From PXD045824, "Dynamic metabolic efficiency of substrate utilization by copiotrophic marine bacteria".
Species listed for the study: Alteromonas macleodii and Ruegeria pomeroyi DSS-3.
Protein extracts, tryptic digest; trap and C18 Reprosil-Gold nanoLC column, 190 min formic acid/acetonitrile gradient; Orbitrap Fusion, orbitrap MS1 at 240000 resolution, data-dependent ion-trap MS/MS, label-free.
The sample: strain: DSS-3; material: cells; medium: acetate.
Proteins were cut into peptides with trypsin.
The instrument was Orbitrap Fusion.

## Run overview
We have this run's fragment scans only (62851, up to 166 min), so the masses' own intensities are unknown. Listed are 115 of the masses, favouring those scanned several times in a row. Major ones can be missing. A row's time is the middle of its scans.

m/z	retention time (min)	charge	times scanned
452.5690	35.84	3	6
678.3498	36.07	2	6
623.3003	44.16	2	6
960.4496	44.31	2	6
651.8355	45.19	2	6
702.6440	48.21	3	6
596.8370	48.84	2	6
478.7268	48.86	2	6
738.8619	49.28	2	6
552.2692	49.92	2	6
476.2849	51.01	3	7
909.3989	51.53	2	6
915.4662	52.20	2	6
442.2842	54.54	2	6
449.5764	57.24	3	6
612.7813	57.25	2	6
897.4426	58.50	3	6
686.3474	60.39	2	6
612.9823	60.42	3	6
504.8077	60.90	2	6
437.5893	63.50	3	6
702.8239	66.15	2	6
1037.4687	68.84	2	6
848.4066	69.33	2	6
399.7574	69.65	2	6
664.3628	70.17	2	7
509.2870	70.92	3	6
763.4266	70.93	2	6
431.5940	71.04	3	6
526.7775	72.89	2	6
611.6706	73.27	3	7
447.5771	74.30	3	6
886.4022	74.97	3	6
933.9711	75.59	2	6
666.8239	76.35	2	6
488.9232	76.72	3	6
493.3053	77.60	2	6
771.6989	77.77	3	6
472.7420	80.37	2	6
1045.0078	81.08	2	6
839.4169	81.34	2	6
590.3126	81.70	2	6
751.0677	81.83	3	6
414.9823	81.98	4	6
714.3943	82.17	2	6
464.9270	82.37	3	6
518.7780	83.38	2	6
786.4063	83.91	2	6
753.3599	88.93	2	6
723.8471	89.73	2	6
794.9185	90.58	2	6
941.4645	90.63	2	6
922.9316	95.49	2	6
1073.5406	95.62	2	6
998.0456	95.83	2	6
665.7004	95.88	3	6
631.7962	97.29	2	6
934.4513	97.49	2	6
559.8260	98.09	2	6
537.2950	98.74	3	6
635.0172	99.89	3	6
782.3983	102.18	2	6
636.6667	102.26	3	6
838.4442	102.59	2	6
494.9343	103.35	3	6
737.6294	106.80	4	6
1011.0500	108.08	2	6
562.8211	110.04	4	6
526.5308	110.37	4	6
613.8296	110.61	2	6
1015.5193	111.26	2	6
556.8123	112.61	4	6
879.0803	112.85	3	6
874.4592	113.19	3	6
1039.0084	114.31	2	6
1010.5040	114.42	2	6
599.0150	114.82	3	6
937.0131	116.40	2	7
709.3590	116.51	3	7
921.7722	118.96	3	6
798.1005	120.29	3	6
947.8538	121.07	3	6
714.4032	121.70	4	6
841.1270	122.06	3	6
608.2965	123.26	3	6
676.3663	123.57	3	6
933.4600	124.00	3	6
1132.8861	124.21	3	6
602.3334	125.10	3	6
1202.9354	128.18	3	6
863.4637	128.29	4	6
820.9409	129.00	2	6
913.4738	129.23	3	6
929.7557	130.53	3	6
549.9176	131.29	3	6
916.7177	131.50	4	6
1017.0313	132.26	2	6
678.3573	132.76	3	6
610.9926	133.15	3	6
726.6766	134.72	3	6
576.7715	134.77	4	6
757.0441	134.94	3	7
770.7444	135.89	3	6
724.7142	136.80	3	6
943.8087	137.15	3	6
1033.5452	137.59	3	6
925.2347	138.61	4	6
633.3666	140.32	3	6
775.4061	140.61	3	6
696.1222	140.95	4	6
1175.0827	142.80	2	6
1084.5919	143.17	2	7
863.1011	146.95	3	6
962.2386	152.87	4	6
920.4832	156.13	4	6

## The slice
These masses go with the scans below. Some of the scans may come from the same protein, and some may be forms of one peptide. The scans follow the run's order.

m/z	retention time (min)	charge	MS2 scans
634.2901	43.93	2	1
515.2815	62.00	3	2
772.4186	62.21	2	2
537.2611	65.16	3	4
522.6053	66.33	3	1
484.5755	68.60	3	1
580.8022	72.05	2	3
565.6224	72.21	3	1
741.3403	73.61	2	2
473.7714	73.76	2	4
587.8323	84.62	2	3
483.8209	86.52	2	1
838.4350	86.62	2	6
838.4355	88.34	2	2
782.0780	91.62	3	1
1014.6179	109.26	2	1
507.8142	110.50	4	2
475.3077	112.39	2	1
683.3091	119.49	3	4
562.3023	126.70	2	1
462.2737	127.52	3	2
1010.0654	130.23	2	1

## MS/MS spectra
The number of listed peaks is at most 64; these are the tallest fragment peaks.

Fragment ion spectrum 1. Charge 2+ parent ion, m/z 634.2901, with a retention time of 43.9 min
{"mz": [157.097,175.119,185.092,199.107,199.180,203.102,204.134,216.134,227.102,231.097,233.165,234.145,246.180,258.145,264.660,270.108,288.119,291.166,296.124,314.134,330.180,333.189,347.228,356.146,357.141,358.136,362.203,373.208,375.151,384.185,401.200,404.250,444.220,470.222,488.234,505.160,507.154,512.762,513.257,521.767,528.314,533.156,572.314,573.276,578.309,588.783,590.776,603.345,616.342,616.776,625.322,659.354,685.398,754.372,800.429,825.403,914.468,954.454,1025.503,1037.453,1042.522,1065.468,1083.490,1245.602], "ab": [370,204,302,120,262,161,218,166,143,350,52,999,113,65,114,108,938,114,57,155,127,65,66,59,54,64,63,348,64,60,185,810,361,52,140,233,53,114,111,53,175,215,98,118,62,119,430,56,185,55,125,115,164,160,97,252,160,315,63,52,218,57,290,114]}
Matched peaks:
m/z 157.097: a2
m/z 185.092: b2
m/z 204.134: y2
m/z 291.166: y3
m/z 296.124: b3-18
m/z 314.134: b3
m/z 356.146: PEE internal
m/z 362.203: y4
m/z 590.776: y11^2
m/z 603.345: y6
m/z 754.372: y7
m/z 825.403: y8
m/z 954.454: y9
m/z 1083.490: y10
Peptide: SPEEAELQASGK with a sodium ion in place of a proton (+21.982 Da); the site is not settled (0.90)

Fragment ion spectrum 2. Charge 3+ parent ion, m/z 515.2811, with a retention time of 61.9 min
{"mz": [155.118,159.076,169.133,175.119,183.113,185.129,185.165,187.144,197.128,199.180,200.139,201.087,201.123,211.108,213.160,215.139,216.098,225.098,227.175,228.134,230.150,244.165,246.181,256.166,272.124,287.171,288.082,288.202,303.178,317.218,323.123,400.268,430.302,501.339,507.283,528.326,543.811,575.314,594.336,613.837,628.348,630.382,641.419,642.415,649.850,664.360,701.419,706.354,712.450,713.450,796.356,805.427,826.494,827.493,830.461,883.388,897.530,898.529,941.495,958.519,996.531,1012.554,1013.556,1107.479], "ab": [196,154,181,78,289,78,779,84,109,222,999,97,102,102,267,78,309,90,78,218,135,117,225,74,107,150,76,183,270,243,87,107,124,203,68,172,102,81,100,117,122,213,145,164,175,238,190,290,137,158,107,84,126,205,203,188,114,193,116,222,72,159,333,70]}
Matched peaks:
m/z 200.139: a2
m/z 211.108: b2-17
m/z 228.134: b2
m/z 246.181: y2
m/z 256.166: ALA internal
m/z 272.124: AEA internal
m/z 317.218: y3
m/z 430.302: y4
m/z 501.339: y5
m/z 543.811: y10^2
m/z 594.336: y11^2
m/z 630.382: y6
m/z 649.850: y12-18^2
m/z 701.419: y7
m/z 830.461: y8
m/z 941.495: y9-17
m/z 958.519: y9
Peptide: NLETKQEAEALAVK (0.99)

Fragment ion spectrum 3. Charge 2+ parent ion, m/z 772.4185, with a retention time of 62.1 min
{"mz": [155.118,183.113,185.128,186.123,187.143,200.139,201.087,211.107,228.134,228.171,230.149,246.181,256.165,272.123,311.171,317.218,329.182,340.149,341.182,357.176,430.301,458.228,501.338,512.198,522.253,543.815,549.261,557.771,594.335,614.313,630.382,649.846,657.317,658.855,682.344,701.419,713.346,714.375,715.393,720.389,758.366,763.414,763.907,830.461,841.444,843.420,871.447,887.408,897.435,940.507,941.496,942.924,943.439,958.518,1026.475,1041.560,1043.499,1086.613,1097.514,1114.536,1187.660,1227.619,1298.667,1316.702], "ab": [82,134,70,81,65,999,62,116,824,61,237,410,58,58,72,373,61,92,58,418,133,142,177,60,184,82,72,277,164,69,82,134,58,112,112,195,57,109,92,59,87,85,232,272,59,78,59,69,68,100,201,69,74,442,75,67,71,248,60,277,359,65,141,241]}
Same neutral mass as scan 2, at another charge and at about the same time. Shared peaks include that scan's y4, y5, y6, y7, y8, y9, y10^2 and y11^2.
Matched peaks:
m/z 185.128: AL internal
m/z 200.139: a2
m/z 201.087: EA internal
m/z 211.107: b2-17
m/z 228.134: b2
m/z 228.171: y2-18
m/z 230.149: TK internal
m/z 246.181: y2
m/z 256.165: ALA internal
m/z 272.123: AEA internal
m/z 317.218: y3
m/z 329.182: a3
m/z 340.149: b3-17
m/z 357.176: b3
m/z 430.301: y4
m/z 458.228: b4
m/z 501.338: y5
m/z 522.253: b9^2
m/z 543.815: y10^2
m/z 549.261: b10-17^2
m/z 557.771: b10^2
m/z 594.335: y11^2
m/z 614.313: b11^2
m/z 630.382: y6
m/z 649.846: y12-18^2
m/z 658.855: y12^2
m/z 701.419: y7
m/z 714.375: b6
m/z 715.393: y13^2
m/z 763.414: precursor-18^2
m/z 763.907: precursor-17^2
m/z 830.461: y8
m/z 843.420: b7
m/z 897.435: b8-17
m/z 940.507: y9-18
m/z 941.496: y9-17
m/z 958.518: y9
m/z 1026.475: b9-17
m/z 1043.499: b9
m/z 1086.613: y10
m/z 1097.514: b10-17
m/z 1114.536: b10
m/z 1187.660: y11
m/z 1227.619: b11
m/z 1298.667: b12
m/z 1316.702: y12
Peptide: NLETKQEAEALAVK (0.99)

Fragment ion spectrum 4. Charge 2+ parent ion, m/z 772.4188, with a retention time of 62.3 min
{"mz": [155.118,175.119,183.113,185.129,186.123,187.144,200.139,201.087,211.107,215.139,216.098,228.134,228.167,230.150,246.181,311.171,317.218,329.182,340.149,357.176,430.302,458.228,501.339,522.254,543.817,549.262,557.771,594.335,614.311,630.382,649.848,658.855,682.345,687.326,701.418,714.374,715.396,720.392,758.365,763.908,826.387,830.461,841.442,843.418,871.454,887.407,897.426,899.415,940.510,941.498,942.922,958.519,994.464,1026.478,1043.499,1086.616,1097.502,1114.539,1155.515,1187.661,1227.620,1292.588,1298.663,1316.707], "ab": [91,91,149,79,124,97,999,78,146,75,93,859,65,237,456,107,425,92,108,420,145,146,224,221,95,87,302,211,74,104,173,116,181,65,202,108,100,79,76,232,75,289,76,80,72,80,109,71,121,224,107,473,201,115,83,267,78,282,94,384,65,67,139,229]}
The same precursor as scan 3 and at about the same time. Shared peaks include that scan's y8, y9, y10, y11, y11^2, y12, y12^2 and y13^2.
Matched peaks:
m/z 185.129: AL internal
m/z 200.139: a2
m/z 201.087: EA internal
m/z 211.107: b2-17
m/z 228.134: b2
m/z 230.150: TK internal
m/z 246.181: y2
m/z 317.218: y3
m/z 329.182: a3
m/z 340.149: b3-17
m/z 357.176: b3
m/z 430.302: y4
m/z 458.228: b4
m/z 501.339: y5
m/z 522.254: b9^2
m/z 549.262: b10-17^2
m/z 557.771: b10^2
m/z 594.335: y11^2
m/z 614.311: b11^2
m/z 630.382: y6
m/z 649.848: y12-18^2
m/z 658.855: y12^2
m/z 701.418: y7
m/z 714.374: b6
m/z 715.396: y13^2
m/z 763.908: precursor-17^2
m/z 826.387: b7-17
m/z 830.461: y8
m/z 843.418: b7
m/z 897.426: b8-17
m/z 940.510: y9-18
m/z 941.498: y9-17
m/z 958.519: y9
m/z 1026.478: b9-17
m/z 1043.499: b9
m/z 1086.616: y10
m/z 1097.502: b10-17
m/z 1114.539: b10
m/z 1187.661: y11
m/z 1227.620: b11
m/z 1298.663: b12
m/z 1316.707: y12
Peptide: NLETKQEAEALAVK (0.99)

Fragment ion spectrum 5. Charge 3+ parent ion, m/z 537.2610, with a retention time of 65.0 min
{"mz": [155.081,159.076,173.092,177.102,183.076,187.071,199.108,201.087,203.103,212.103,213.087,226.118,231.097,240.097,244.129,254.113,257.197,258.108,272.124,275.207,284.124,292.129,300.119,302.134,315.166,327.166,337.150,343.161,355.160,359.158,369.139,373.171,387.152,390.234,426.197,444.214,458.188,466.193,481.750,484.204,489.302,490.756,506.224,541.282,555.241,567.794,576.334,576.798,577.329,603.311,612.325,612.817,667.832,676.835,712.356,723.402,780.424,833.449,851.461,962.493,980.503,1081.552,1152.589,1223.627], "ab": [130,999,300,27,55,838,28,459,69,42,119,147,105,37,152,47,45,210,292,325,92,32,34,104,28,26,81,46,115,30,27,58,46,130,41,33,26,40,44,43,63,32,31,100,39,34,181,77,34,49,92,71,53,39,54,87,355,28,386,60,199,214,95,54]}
Matched peaks:
m/z 155.081: AT-18 internal
m/z 159.076: a2
m/z 173.092: AT internal
m/z 183.076: AE-18 internal
m/z 187.071: b2
m/z 201.087: AE internal
m/z 203.103: TE-28 internal
m/z 213.087: TE-18 internal
m/z 231.097: TE internal
m/z 240.097: b3-18
m/z 244.129: DK internal
m/z 254.113: AAE-18 internal
m/z 257.197: y2-18
m/z 258.108: b3
m/z 272.124: AAE internal
m/z 275.207: y2
m/z 284.124: ATE-18 internal
m/z 292.129: GFS internal
m/z 302.134: ATE internal
m/z 343.161: AAEA internal
m/z 359.158: a4
m/z 369.139: b4-18
m/z 373.171: EAAT internal
m/z 387.152: b4
m/z 390.234: y3
m/z 458.188: b5
m/z 481.750: y9-18^2
m/z 489.302: y4
m/z 490.756: y9^2
m/z 541.282: y10^2
m/z 567.794: y11-18^2
m/z 576.334: y5
m/z 576.798: y11^2
m/z 603.311: y12-18^2
m/z 667.832: y13-18^2
m/z 676.835: y13^2
m/z 712.356: y14^2
m/z 723.402: y6
m/z 780.424: y7
m/z 833.449: y8-18
m/z 851.461: y8
m/z 962.493: y9-18
m/z 980.503: y9
m/z 1081.552: y10
m/z 1152.589: y11
m/z 1223.627: y12
Peptide: DAAEAATEAGFSVDKK (0.99)

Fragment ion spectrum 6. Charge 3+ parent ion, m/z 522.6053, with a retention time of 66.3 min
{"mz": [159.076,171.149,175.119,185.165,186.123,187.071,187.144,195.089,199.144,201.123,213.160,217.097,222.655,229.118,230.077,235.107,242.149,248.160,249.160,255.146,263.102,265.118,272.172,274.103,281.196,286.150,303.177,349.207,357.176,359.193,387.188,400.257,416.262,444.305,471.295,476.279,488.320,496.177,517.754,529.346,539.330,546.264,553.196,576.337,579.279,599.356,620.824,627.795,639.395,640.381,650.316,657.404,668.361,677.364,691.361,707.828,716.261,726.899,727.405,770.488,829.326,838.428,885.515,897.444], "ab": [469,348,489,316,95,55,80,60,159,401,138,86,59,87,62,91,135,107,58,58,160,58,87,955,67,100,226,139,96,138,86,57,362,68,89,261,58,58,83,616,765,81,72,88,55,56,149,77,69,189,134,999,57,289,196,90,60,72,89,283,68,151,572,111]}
Matched peaks:
m/z 171.149: a2
m/z 175.119: y1
m/z 199.144: b2
m/z 255.146: y2-17
m/z 272.172: y2
m/z 517.754: y9^2
m/z 539.330: y5
m/z 546.264: y10^2
m/z 627.795: y11^2
m/z 897.444: y8
Peptide: VVIYGHDQDPGLPR (0.99)
Probable second peptide in the scan: GKLTAQQFDNLTTK/3 at m/z 522.28, with b2 186.123, y2 248.160, y3 349.207, b4 400.257, b5 471.295, y5 576.337, y6 691.361, b7 727.405, y7 838.428

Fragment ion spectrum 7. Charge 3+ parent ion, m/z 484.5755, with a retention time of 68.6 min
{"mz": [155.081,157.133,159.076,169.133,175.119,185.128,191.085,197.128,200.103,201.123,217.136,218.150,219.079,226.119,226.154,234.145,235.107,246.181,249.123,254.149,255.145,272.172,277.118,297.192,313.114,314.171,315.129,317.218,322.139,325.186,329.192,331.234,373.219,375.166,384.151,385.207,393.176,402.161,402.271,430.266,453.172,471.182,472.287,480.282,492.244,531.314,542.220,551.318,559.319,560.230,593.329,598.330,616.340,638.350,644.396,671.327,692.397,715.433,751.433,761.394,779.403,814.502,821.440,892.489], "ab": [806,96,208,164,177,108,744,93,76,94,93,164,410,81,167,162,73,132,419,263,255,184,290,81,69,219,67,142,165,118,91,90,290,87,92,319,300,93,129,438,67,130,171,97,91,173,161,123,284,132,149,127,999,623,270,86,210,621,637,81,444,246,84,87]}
Matched peaks:
m/z 159.076: b2
m/z 175.119: y1
m/z 200.103: AGA internal
m/z 255.145: y2-17
m/z 272.172: y2
m/z 315.129: DAGA internal
m/z 373.219: y3
m/z 385.207: SVTP internal
m/z 471.182: b6-18
m/z 472.287: y4
m/z 542.220: b7-18
m/z 559.319: y5
m/z 560.230: b7
m/z 598.330: y6-18
m/z 616.340: y6
m/z 761.394: y7-18
m/z 779.403: y7
m/z 892.489: y8
Peptide: SASDAGALYGSVTPR (0.99)
Probable second peptide in the scan: GPVAIEAIAK/2 at m/z 484.79, with b2 155.081, y2 218.150, b3 254.149, b4 325.186, y3 331.234, y4 402.271, y5 531.314, b7 638.350, y6 644.396, y7 715.433, b8 751.433, y8 814.502

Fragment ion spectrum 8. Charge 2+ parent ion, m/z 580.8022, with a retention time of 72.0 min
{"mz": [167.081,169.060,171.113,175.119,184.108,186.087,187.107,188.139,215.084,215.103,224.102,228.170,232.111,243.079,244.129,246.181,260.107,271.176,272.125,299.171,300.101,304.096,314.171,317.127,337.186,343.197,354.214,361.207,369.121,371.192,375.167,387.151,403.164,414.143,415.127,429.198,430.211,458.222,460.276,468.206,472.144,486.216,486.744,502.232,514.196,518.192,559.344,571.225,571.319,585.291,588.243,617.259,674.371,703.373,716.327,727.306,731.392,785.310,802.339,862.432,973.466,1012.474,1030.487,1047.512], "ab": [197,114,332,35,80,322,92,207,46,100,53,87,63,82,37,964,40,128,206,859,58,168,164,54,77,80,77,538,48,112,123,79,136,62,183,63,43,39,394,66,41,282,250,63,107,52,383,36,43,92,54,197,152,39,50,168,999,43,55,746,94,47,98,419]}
Matched peaks:
m/z 171.113: b2
m/z 186.087: GQ internal
m/z 187.107: DV-28 internal
m/z 215.103: DV internal
m/z 228.170: y2-18
m/z 232.111: QM-28 internal
m/z 246.181: y2
m/z 260.107: QM internal
m/z 271.176: a3
m/z 272.125: GDV internal
m/z 299.171: b3
m/z 304.096: MGD internal
m/z 314.171: DVV internal
m/z 317.127: GQM internal
m/z 343.197: y3-18
m/z 361.207: y3
m/z 371.192: GDVV internal
m/z 403.164: MGDV internal
m/z 429.198: DVVD internal
m/z 430.211: b4
m/z 460.276: y4
m/z 486.744: y9-18^2
m/z 559.344: y5
m/z 674.371: y6
m/z 731.392: y7
m/z 862.432: y8
m/z 973.466: y9-17
m/z 1030.487: y10-17
m/z 1047.512: y10
Peptide: LGQMGDVVDVK (0.99)

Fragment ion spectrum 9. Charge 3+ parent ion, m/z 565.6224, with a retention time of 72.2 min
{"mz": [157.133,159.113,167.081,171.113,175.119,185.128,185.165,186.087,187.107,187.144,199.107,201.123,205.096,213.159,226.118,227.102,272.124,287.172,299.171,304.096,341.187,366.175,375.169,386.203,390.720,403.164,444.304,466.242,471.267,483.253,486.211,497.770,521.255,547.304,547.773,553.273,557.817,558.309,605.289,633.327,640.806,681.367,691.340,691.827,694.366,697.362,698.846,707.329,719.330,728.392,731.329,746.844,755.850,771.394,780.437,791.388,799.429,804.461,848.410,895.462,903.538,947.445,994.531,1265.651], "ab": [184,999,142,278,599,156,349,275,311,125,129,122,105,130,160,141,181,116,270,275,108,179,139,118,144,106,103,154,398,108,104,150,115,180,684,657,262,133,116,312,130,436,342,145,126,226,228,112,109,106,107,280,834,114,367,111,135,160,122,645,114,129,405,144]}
Compared with scan 8, the neutral mass is about 534.26 Da heavier. The peaks in common include that scan's b2 and b3. Shifted by that mass: that scan's y2 to 780.437 (y7 here), y3 to 895.462 (y8 here), y4 to 994.531 (y9 here), y7 to 1265.651 (y12 here).
Matched peaks:
m/z 171.113: b2
m/z 175.119: y1
m/z 272.124: GDV internal
m/z 299.171: b3
m/z 304.096: MGD internal
m/z 341.187: y6^2
m/z 390.720: y7^2
m/z 403.164: MGDV internal
m/z 466.242: y4
m/z 497.770: y9^2
m/z 547.304: y10^2
m/z 553.273: y5
m/z 633.327: y12^2
m/z 681.367: y6
m/z 698.846: y13^2
m/z 780.437: y7
m/z 791.388: y15^2
m/z 895.462: y8
m/z 994.531: y9
m/z 1265.651: y12
Peptide: LGQMGDVVDVKSGYAR (0.99)

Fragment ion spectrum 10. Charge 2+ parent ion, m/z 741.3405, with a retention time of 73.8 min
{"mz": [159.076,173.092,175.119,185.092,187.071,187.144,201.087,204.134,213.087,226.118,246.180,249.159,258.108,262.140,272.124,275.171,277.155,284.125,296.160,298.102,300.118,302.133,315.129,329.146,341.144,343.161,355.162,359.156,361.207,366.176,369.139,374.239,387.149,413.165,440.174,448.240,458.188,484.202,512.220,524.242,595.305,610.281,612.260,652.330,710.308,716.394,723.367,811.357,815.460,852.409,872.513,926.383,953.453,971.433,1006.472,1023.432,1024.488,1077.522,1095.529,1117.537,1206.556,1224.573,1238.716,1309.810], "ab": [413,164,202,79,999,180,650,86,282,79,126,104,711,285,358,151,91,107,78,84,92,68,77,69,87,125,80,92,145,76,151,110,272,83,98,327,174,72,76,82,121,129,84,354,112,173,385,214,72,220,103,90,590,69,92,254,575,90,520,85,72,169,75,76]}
Against scan 5, this peptide measures about 128.09 Da lighter. The peaks in common include scan 5's b2, b3, b4 and b5. Shifted by that mass: scan 5's y3 to 262.140 (y2 here), y4 to 361.207 (y3 here), y5 to 448.240 (y4 here), y6 to 595.305 (y5 here), y7 to 652.330 (y6 here).
Matched peaks:
m/z 159.076: a2
m/z 173.092: AT internal
m/z 187.071: b2
m/z 201.087: AE internal
m/z 258.108: b3
m/z 262.140: y2
m/z 272.124: AAE internal
m/z 284.125: ATE-18 internal
m/z 302.133: ATE internal
m/z 343.161: AAEA internal
m/z 359.156: a4
m/z 361.207: y3
m/z 369.139: b4-18
m/z 387.149: b4
m/z 440.174: b5-18
m/z 448.240: y4
m/z 458.188: b5
m/z 595.305: y5
m/z 612.260: b7-18
m/z 652.330: y6
m/z 723.367: y7
m/z 852.409: y8
m/z 953.453: y9
m/z 1024.488: y10
m/z 1077.522: y11-18
m/z 1095.529: y11
m/z 1206.556: y12-18
m/z 1224.573: y12
Peptide: DAAEAATEAGFSVDK (0.99)

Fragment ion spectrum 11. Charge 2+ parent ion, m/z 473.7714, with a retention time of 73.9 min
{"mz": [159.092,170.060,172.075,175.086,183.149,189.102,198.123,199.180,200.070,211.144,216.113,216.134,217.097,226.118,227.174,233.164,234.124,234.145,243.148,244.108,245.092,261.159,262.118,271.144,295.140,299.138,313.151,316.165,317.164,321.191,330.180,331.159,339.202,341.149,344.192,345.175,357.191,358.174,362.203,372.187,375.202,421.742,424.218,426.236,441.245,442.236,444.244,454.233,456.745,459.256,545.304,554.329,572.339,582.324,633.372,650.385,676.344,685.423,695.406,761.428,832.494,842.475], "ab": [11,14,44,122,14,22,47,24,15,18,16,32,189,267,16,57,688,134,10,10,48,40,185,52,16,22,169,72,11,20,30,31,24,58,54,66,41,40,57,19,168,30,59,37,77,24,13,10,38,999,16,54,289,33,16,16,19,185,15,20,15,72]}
Matched peaks:
m/z 183.149: LP-28 internal
m/z 198.123: PQ-28 internal
m/z 199.180: LL-28 internal
m/z 211.144: LP internal
m/z 216.134: y2-18
m/z 226.118: PQ internal
m/z 227.174: LL internal
m/z 233.164: FL-28 internal
m/z 234.124: a2
m/z 234.145: y2
m/z 244.108: b2-18
m/z 245.092: b2-17
m/z 261.159: FL internal
m/z 262.118: b2
m/z 295.140: PQS-18 internal
m/z 313.151: PQS internal
m/z 339.202: LPQ internal
m/z 344.192: y3-18
m/z 345.175: y3-17
m/z 357.191: b3-18
m/z 358.174: b3-17
m/z 362.203: y3
m/z 375.202: b3
m/z 426.236: LPQS internal
m/z 441.245: y4-18
m/z 459.256: y4
m/z 554.329: y5-18
m/z 572.339: y5
m/z 685.423: y6
m/z 832.494: y7
Peptide: NFLLPQSK (0.99)

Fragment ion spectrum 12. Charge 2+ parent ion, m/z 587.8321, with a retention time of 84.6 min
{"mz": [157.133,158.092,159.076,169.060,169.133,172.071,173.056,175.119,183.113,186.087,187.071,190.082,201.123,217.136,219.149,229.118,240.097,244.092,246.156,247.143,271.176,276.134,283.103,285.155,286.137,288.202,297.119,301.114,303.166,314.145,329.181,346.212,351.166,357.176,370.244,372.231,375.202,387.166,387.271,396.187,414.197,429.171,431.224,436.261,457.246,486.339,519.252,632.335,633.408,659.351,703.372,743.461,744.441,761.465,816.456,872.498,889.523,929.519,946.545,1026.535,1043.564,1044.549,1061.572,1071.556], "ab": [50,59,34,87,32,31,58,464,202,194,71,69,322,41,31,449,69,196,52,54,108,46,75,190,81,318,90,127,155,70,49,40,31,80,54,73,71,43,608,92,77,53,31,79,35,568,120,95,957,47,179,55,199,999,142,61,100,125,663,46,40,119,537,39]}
Matched peaks:
m/z 158.092: y1-17
m/z 173.056: DG internal
m/z 175.119: y1
m/z 186.087: GQ internal
m/z 201.123: a2
m/z 219.149: FV-28 internal
m/z 229.118: b2
m/z 247.143: FV internal
m/z 271.176: y2-17
m/z 276.134: QF internal
m/z 286.137: b3
m/z 288.202: y2
m/z 301.114: DGQ internal
m/z 314.145: GQQ internal
m/z 346.212: FVV internal
m/z 370.244: y3-17
m/z 375.202: QFV internal
m/z 387.271: y3
m/z 396.187: b4-18
m/z 414.197: b4
m/z 429.171: DGQQ internal
m/z 486.339: y4
m/z 633.408: y5
m/z 744.441: y6-17
m/z 761.465: y6
m/z 872.498: y7-17
m/z 889.523: y7
m/z 929.519: y8-17
m/z 946.545: y8
m/z 1043.564: y9-18
m/z 1044.549: y9-17
m/z 1061.572: y9
Peptide: LDGQQFVVIR (0.99)

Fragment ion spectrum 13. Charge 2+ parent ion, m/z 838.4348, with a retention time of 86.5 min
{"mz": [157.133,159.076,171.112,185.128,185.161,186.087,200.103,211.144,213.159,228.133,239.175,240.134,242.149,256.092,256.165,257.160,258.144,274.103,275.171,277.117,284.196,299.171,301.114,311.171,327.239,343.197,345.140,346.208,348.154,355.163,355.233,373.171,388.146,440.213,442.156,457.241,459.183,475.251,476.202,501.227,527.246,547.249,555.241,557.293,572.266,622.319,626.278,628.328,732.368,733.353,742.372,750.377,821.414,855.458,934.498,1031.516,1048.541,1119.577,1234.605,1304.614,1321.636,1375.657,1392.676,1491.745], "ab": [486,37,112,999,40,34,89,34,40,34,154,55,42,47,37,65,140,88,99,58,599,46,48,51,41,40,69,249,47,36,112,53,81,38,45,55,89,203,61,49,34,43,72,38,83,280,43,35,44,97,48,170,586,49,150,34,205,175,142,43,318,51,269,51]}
Matched peaks:
m/z 157.133: a2
m/z 159.076: AS internal
m/z 171.112: VA internal
m/z 185.128: b2
m/z 186.087: AN internal
m/z 200.103: AQ internal
m/z 213.159: LV internal
m/z 228.133: NI internal
m/z 256.092: ASD-18 internal
m/z 257.160: y2-18
m/z 258.144: y2-17
m/z 274.103: ASD internal
m/z 275.171: y2
m/z 277.117: FE internal
m/z 284.196: b3
m/z 299.171: ANI internal
m/z 301.114: DAN internal
m/z 327.239: a4
m/z 345.140: ASDA internal
m/z 346.208: y3
m/z 348.154: FEA internal
m/z 355.233: b4
m/z 373.171: VASD internal
m/z 388.146: SDAN internal
m/z 457.241: y4-18
m/z 475.251: y4
m/z 557.293: b6
m/z 622.319: y5
m/z 628.328: b7
m/z 732.368: y6-18
m/z 733.353: y6-17
m/z 742.372: b8
m/z 750.377: y6
m/z 821.414: y7
m/z 855.458: b9
m/z 934.498: y8
m/z 1031.516: y9-17
m/z 1048.541: y9
m/z 1119.577: y10
m/z 1234.605: y11
m/z 1304.614: y12-17
m/z 1321.636: y12
m/z 1375.657: y13-17
m/z 1392.676: y13
m/z 1491.745: y14
Peptide: ALVASDANIAQFEAQK (0.99)

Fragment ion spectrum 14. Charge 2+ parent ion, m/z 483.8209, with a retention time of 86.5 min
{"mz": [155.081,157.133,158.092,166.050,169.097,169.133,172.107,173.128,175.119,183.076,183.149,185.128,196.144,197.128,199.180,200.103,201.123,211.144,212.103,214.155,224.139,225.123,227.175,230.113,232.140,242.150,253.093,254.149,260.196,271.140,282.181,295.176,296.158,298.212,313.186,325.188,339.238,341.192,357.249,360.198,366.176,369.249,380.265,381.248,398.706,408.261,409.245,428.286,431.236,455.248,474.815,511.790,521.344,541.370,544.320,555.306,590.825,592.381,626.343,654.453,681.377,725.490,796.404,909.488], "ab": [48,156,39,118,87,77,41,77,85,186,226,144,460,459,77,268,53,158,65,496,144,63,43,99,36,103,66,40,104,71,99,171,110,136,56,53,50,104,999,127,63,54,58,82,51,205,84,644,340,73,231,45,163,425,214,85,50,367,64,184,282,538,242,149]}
Matched peaks:
m/z 157.133: IA-28 internal
m/z 169.097: AP internal
m/z 183.149: PI-28 internal
m/z 185.128: IA internal
m/z 199.180: LI-28 internal
m/z 211.144: PI internal
m/z 214.155: a2
m/z 224.139: b2-18
m/z 225.123: b2-17
m/z 227.175: LI internal
m/z 242.150: b2
m/z 260.196: y2
m/z 282.181: IAP internal
m/z 295.176: b3-18
m/z 296.158: b3-17
m/z 298.212: IAL internal
m/z 313.186: b3
m/z 339.238: y3-18
m/z 357.249: y3
m/z 369.249: ALIA internal
m/z 408.261: b4-18
m/z 409.245: b4-17
m/z 428.286: y4
m/z 474.815: precursor-18^2
m/z 521.344: b5-18
m/z 541.370: y5
m/z 592.381: b6-18
m/z 654.453: y6
m/z 725.490: y7
Peptide: QIALIAPIK (0.99)
Probable second peptide in the scan: AQAASLLDHLAGAGR/3 at m/z 484.26, with y1 175.119, b2 200.103, y2 232.140, b3 271.140, y4 360.198, y5 431.236, y6 544.320, y7 681.377, y8 796.404, y9 909.488

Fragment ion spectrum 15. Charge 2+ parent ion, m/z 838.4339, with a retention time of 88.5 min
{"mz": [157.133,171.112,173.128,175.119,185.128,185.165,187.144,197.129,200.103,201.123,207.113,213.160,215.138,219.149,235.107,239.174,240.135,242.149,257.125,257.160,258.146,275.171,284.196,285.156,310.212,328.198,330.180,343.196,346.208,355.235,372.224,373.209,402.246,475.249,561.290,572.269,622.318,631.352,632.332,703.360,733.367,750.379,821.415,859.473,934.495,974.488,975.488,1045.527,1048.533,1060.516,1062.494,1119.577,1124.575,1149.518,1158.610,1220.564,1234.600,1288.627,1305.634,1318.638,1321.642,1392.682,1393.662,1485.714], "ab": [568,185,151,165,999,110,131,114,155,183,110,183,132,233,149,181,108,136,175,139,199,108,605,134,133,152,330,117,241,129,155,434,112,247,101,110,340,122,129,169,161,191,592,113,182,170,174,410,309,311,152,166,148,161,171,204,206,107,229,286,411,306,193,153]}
The same precursor as scan 13, but 2 min later. Shared peaks include that scan's y6, y7, y8, y9, y10, y11, y12 and y13.
Matched peaks:
m/z 157.133: a2
m/z 171.112: VA internal
m/z 185.128: b2
m/z 185.165: LV-28 internal
m/z 213.160: LV internal
m/z 257.160: y2-18
m/z 258.146: y2-17
m/z 275.171: y2
m/z 284.196: b3
m/z 328.198: y3-18
m/z 346.208: y3
m/z 355.235: b4
m/z 475.249: y4
m/z 622.318: y5
m/z 750.379: y6
m/z 821.415: y7
m/z 934.495: y8
m/z 1048.533: y9
m/z 1119.577: y10
m/z 1234.600: y11
m/z 1321.642: y12
m/z 1392.682: y13
Peptide: ALVASDANIAQFEAQK (0.99)
Probable second peptide in the scan: AAGGVC(cam)IADEVQTGLGR/2 at m/z 837.42, with y1 175.119, b3 200.103, b4 257.125, y4 402.246, y6 631.352, y9 974.488, y10 1045.527, y11 1158.610, y12 1318.638

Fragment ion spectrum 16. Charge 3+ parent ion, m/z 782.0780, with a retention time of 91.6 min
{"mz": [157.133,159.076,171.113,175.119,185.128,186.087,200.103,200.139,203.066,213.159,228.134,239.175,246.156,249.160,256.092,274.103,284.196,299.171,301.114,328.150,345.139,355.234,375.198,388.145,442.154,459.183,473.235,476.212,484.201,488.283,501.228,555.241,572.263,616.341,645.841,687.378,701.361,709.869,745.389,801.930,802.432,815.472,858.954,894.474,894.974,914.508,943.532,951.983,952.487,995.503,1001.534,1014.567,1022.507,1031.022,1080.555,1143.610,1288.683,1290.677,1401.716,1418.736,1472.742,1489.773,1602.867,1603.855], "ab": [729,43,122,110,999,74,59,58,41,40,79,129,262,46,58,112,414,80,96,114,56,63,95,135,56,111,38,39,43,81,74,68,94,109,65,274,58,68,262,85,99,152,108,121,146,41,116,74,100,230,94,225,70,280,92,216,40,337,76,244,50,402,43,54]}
Compared with scan 13, the neutral mass is about 668.36 Da heavier. Recurring here: scan 13's b2, b3 and b4. Shifted by that mass: scan 13's y2 to 943.532 (y8 here), y3 to 1014.567 (y9 here), y4 to 1143.610 (y10 here), y5 to 1290.677 (y11 here), y6 to 1418.736 (y12 here).
Matched peaks:
m/z 157.133: a2
m/z 159.076: AS internal
m/z 171.113: VA internal
m/z 175.119: y1
m/z 185.128: b2
m/z 186.087: AN internal
m/z 200.103: AQ internal
m/z 200.139: KA internal
m/z 203.066: SD internal
m/z 213.159: LV internal
m/z 228.134: NI internal
m/z 246.156: y2
m/z 256.092: ASD-18 internal
m/z 274.103: ASD internal
m/z 284.196: b3
m/z 299.171: ANI internal
m/z 301.114: DAN internal
m/z 345.139: ASDA internal
m/z 355.234: b4
m/z 375.198: y3
m/z 388.145: SDAN internal
m/z 476.212: AQFE internal
m/z 488.283: y4
m/z 616.341: y5
m/z 645.841: y11^2
m/z 687.378: y6
m/z 701.361: y12-17^2
m/z 709.869: y12^2
m/z 745.389: y13^2
m/z 801.930: y14^2
m/z 802.432: y14^2 isotope
m/z 815.472: y7
m/z 858.954: y15^2
m/z 894.474: y16^2
m/z 894.974: y16^2 isotope
m/z 943.532: y8
m/z 951.983: y17^2
m/z 952.487: y17^2 isotope
m/z 995.503: y18^2
m/z 1014.567: y9
m/z 1022.507: y19-17^2
m/z 1031.022: y19^2
m/z 1080.555: y20^2
m/z 1143.610: y10
m/z 1290.677: y11
m/z 1418.736: y12
m/z 1472.742: y13-17
m/z 1489.773: y13
m/z 1602.867: y14
Peptide: ALVASDANIAQFEAQKAQLEAR (0.99)

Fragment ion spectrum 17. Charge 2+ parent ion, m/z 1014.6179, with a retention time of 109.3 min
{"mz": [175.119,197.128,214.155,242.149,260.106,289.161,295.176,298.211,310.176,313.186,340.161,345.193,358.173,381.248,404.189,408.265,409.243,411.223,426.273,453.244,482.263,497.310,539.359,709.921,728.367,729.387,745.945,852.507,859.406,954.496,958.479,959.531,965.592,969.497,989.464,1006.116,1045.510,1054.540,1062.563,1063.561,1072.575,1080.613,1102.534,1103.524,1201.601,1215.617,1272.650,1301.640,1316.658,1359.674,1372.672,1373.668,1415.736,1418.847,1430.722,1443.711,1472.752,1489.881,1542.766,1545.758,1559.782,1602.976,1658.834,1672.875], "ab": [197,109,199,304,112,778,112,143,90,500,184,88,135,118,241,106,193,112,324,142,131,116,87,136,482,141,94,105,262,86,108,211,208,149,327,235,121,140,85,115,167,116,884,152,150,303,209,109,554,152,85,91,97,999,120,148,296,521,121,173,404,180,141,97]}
Against scan 14, this peptide measures about 1061.59 Da heavier. Shared peaks include that scan's b2 and b3. Moved by the same mass: that scan's y3 to 1418.847 (y13 here), y4 to 1489.881 (y14 here), y5 to 1602.976 (y15 here).
Matched peaks:
m/z 175.119: y1
m/z 214.155: a2
m/z 242.149: b2
m/z 295.176: b3-18
m/z 298.211: IAL internal
m/z 313.186: b3
m/z 408.265: b4-18
m/z 409.243: b4-17
m/z 426.273: b4
m/z 539.359: b5
m/z 709.921: y13^2
m/z 852.507: y8
m/z 965.592: y9
m/z 1006.116: precursor-17^2
m/z 1080.613: y10
m/z 1418.847: y13
m/z 1489.881: y14
m/z 1602.976: y15
Peptide: QIALIAPIKDLGLHTVAVR (0.99)
Probable second peptide in the scan: TAGGALSGVTIGSVMPNLDGGR/2 at m/z 1015.52, with y3 289.161, b5 358.173, y4 404.189, y7 728.367, y8 859.406, y9 958.479, y10 1045.510, y11 1102.534, y12 1215.617, y13 1316.658, y14 1415.736, y15 1472.752, y16 1559.782, y17 1672.875

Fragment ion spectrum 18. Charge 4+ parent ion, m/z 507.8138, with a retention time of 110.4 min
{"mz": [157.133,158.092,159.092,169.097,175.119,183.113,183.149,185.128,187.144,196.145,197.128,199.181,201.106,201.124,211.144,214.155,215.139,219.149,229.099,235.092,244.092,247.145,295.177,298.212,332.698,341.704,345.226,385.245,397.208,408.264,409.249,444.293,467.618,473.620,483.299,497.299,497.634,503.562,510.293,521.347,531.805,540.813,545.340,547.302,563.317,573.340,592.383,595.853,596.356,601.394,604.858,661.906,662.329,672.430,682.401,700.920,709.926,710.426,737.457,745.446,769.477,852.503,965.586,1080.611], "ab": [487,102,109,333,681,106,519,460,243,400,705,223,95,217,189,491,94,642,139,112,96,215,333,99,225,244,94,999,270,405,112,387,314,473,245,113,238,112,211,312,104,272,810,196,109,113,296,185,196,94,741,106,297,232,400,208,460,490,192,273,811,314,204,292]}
The same neutral mass as scan 17, at another charge. Shared peaks include that scan's y1, y8, y9, y10 and y13^2.
Matched peaks:
m/z 157.133: IA-28 internal
m/z 158.092: y1-17
m/z 169.097: AP internal
m/z 175.119: y1
m/z 183.113: TV-18 internal
m/z 183.149: PI-28 internal
m/z 185.128: IA internal
m/z 201.124: TV internal
m/z 211.144: PI internal
m/z 214.155: a2
m/z 295.177: b3-18
m/z 298.212: IAL internal
m/z 332.698: y6-18^2
m/z 341.704: y6^2
m/z 345.226: y3
m/z 408.264: b4-18
m/z 409.249: b4-17
m/z 444.293: y4
m/z 473.620: y13^3
m/z 483.299: y9^2
m/z 497.299: y14^3
m/z 503.562: precursor-17^4
m/z 521.347: b5-18
m/z 531.805: y10-18^2
m/z 540.813: y10^2
m/z 545.340: y5
m/z 592.383: b6-18
m/z 595.853: y11-18^2
m/z 596.356: y11-18^2 isotope
m/z 604.858: y11^2
m/z 682.401: y6
m/z 700.920: y13-18^2
m/z 709.926: y13^2
m/z 710.426: y13^2 isotope
m/z 745.446: y14^2
m/z 852.503: y8
m/z 965.586: y9
m/z 1080.611: y10
Peptide: QIALIAPIKDLGLHTVAVR (0.99)

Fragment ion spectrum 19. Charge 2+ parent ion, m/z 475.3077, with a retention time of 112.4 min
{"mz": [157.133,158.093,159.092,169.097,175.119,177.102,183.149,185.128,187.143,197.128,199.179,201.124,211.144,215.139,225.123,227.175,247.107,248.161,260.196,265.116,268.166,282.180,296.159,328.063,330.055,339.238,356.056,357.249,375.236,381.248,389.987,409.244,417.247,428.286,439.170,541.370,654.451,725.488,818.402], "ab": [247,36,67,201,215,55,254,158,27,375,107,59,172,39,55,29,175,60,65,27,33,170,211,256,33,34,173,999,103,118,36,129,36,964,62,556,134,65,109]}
Compared with scan 14, this peptide measures about 17.03 Da lighter. The peaks in common include scan 14's y2, y3, y4, y5, y6 and y7. Shifted by that mass: scan 14's b2 to 225.123, b3 to 296.159.
Matched peaks:
m/z 157.133: IA-28 internal
m/z 169.097: AP internal
m/z 183.149: PI-28 internal
m/z 185.128: IA internal
m/z 197.128: a2
m/z 199.179: LI-28 internal
m/z 211.144: PI internal
m/z 225.123: b2
m/z 227.175: LI internal
m/z 260.196: y2
m/z 268.166: a3
m/z 282.180: IAP internal
m/z 296.159: b3
m/z 339.238: y3-18
m/z 357.249: y3
m/z 381.248: a4
m/z 409.244: b4
m/z 428.286: y4
m/z 541.370: y5
m/z 654.451: y6
m/z 725.488: y7
Peptide: (pyro)-QIALIAPIK (0.99)

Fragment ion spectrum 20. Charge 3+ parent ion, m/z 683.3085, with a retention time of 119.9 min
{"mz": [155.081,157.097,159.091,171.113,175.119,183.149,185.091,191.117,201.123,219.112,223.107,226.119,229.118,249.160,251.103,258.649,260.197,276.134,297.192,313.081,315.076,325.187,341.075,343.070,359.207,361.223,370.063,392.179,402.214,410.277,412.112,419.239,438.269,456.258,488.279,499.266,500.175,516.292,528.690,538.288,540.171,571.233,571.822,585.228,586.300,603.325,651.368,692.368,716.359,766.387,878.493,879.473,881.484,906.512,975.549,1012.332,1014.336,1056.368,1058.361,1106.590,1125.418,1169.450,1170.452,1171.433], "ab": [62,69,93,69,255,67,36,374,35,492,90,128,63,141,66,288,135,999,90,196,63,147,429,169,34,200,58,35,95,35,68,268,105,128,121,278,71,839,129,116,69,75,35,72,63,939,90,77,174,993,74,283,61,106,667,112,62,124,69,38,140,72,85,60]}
Matched peaks: none
Peptide: none found

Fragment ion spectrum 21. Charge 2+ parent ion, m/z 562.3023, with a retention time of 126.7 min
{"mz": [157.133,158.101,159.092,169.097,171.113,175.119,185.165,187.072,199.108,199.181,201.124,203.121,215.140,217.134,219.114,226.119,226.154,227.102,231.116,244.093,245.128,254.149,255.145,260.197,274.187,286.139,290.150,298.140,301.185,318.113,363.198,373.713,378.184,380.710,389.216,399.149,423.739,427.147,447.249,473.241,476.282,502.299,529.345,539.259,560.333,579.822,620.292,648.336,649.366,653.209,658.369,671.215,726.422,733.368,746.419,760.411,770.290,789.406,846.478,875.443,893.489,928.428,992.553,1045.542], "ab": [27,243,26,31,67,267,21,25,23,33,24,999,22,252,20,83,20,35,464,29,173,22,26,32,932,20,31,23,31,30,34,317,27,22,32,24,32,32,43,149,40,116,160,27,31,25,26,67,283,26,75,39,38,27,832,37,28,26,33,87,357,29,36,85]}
Matched peaks:
m/z 175.119: y1
m/z 203.121: a2
m/z 217.134: FP-28 internal
m/z 231.116: b2
m/z 245.128: FP internal
m/z 274.187: y2
m/z 373.713: y6^2
m/z 378.184: b3
m/z 389.216: y3
m/z 447.249: y7^2
m/z 473.241: PFLD internal
m/z 502.299: y4
m/z 649.366: y5
m/z 746.419: y6
m/z 893.489: y7
m/z 992.553: y8
Peptide: MVFPFLDVR (0.99)

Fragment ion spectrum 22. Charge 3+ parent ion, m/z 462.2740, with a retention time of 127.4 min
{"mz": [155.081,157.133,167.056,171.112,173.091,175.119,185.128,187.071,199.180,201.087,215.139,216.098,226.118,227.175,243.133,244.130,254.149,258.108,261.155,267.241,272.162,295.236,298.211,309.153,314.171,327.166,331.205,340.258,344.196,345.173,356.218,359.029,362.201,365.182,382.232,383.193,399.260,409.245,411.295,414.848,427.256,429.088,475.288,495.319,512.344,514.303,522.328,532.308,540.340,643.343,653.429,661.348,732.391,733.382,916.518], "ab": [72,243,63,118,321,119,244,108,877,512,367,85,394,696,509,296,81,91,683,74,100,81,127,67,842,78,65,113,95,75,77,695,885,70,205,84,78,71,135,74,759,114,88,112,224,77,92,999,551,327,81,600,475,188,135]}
Matched peaks:
m/z 157.133: AL-28 internal
m/z 171.112: GL internal
m/z 173.091: y3-17^2
m/z 185.128: AL internal
m/z 187.071: EG internal
m/z 199.180: a2
m/z 201.087: EA internal
m/z 215.139: LT internal
m/z 216.098: TN internal
m/z 227.175: b2
m/z 243.133: LE internal
m/z 244.130: y2-17
m/z 254.149: GLT-18 internal
m/z 258.108: AEG internal
m/z 261.155: y2
m/z 272.162: GLT internal
m/z 314.171: LEA internal
m/z 340.258: b3
m/z 344.196: y3-18
m/z 345.173: y3-17
m/z 356.218: LLE internal
m/z 362.201: y3
m/z 427.256: LLEA internal
m/z 475.288: y4
m/z 512.344: a5
m/z 514.303: y5-18
m/z 522.328: b5-18
m/z 532.308: y5
m/z 540.340: b5
m/z 643.343: y6-18
m/z 653.429: b6
m/z 661.348: y6
m/z 732.391: y7
m/z 916.518: y9
Peptide: LLLEALAEGLTNK (0.99)

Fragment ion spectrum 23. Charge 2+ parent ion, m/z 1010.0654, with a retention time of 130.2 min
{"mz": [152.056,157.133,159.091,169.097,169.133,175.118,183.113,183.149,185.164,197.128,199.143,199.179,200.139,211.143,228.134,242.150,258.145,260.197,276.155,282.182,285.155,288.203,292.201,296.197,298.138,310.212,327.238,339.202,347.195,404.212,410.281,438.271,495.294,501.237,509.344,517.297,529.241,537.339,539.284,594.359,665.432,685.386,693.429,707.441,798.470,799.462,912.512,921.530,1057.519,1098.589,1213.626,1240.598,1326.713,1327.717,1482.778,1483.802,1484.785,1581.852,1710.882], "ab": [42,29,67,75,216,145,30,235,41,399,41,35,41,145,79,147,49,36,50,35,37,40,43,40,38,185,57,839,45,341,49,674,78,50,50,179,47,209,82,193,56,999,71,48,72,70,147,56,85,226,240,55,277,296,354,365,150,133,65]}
Matched peaks:
m/z 159.091: imm W
m/z 169.097: PA internal
m/z 169.133: a2
m/z 183.149: PI-28 internal
m/z 197.128: b2
m/z 200.139: QV-28 internal
m/z 211.143: PI internal
m/z 228.134: QV internal
m/z 242.150: IQ internal
m/z 258.145: y2-18
m/z 276.155: y2
m/z 282.182: LPA internal
m/z 285.155: QVG internal
m/z 292.201: b3-18
m/z 310.212: b3
m/z 339.202: PIQ internal
m/z 347.195: y3
m/z 404.212: y4
m/z 438.271: b4
m/z 495.294: PIQVG internal
m/z 509.344: a5
m/z 517.297: y5
m/z 529.241: IDWN internal
m/z 537.339: b5
m/z 539.284: PALGAE internal
m/z 594.359: b6
m/z 665.432: a7
m/z 685.386: y7
m/z 693.429: b7
m/z 798.470: y8
m/z 912.512: y9
m/z 921.530: b9
m/z 1098.589: y10
m/z 1213.626: y11
m/z 1326.713: y12
m/z 1327.717: y12 isotope
m/z 1482.778: y14
m/z 1581.852: y15
Peptide: VPIQVGVIDWNLPALGAEK (0.99)

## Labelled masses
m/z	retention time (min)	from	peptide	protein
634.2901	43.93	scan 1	SPEEAELQASGK plus a sodium ion in place of a proton (+21.982 Da), site not determined	rplI
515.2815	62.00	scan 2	NLETKQEAEALAVK	rplI
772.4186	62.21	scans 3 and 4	NLETKQEAEALAVK	rplI
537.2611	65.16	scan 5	DAAEAATEAGFSVDKK	rplI
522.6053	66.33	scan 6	VVIYGHDQDPGLPR	DNA-binding response regulator, LuxR family (Q5LT48)
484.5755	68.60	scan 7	SASDAGALYGSVTPR	rplI
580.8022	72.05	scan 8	LGQMGDVVDVK	rplI
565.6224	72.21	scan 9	LGQMGDVVDVKSGYAR	rplI
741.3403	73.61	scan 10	DAAEAATEAGFSVDK	rplI
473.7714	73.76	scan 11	NFLLPQSK	rplI
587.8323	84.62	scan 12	LDGQQFVVIR	rplI
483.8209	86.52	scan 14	QIALIAPIK	rplI
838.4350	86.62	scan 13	ALVASDANIAQFEAQK	rplI
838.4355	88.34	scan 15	ALVASDANIAQFEAQK	rplI
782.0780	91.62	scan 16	ALVASDANIAQFEAQKAQLEAR	rplI
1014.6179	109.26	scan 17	QIALIAPIKDLGLHTVAVR	rplI
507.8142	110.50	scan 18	QIALIAPIKDLGLHTVAVR	rplI
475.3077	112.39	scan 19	(pyro)-QIALIAPIK	rplI
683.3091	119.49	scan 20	not assigned	-
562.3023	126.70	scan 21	MVFPFLDVR	DNA-binding response regulator, LuxR family (Q5LT48)
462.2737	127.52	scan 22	LLLEALAEGLTNK	DNA-binding response regulator, LuxR family (Q5LT48)
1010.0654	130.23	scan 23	VPIQVGVIDWNLPALGAEK	DNA-binding response regulator, LuxR family (Q5LT48)

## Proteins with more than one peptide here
- Scans 1, 2, 3, 4, 5, 7, 8, 9, 10, 11, 12, 13, 14, 15, 16, 17, 18 and 19: 13 peptides of Large ribosomal subunit protein bL9 (rplI, Q5LR48). These scans cover residues 12-131 and 147-158 of its 200 residues.
- Scans 6, 21, 22 and 23: 4 peptides of DNA-binding response regulator, LuxR family (SPO1566, Q5LT48). These scans cover residues 48-66, 80-93, 125-133 and 149-161 of its 204 residues.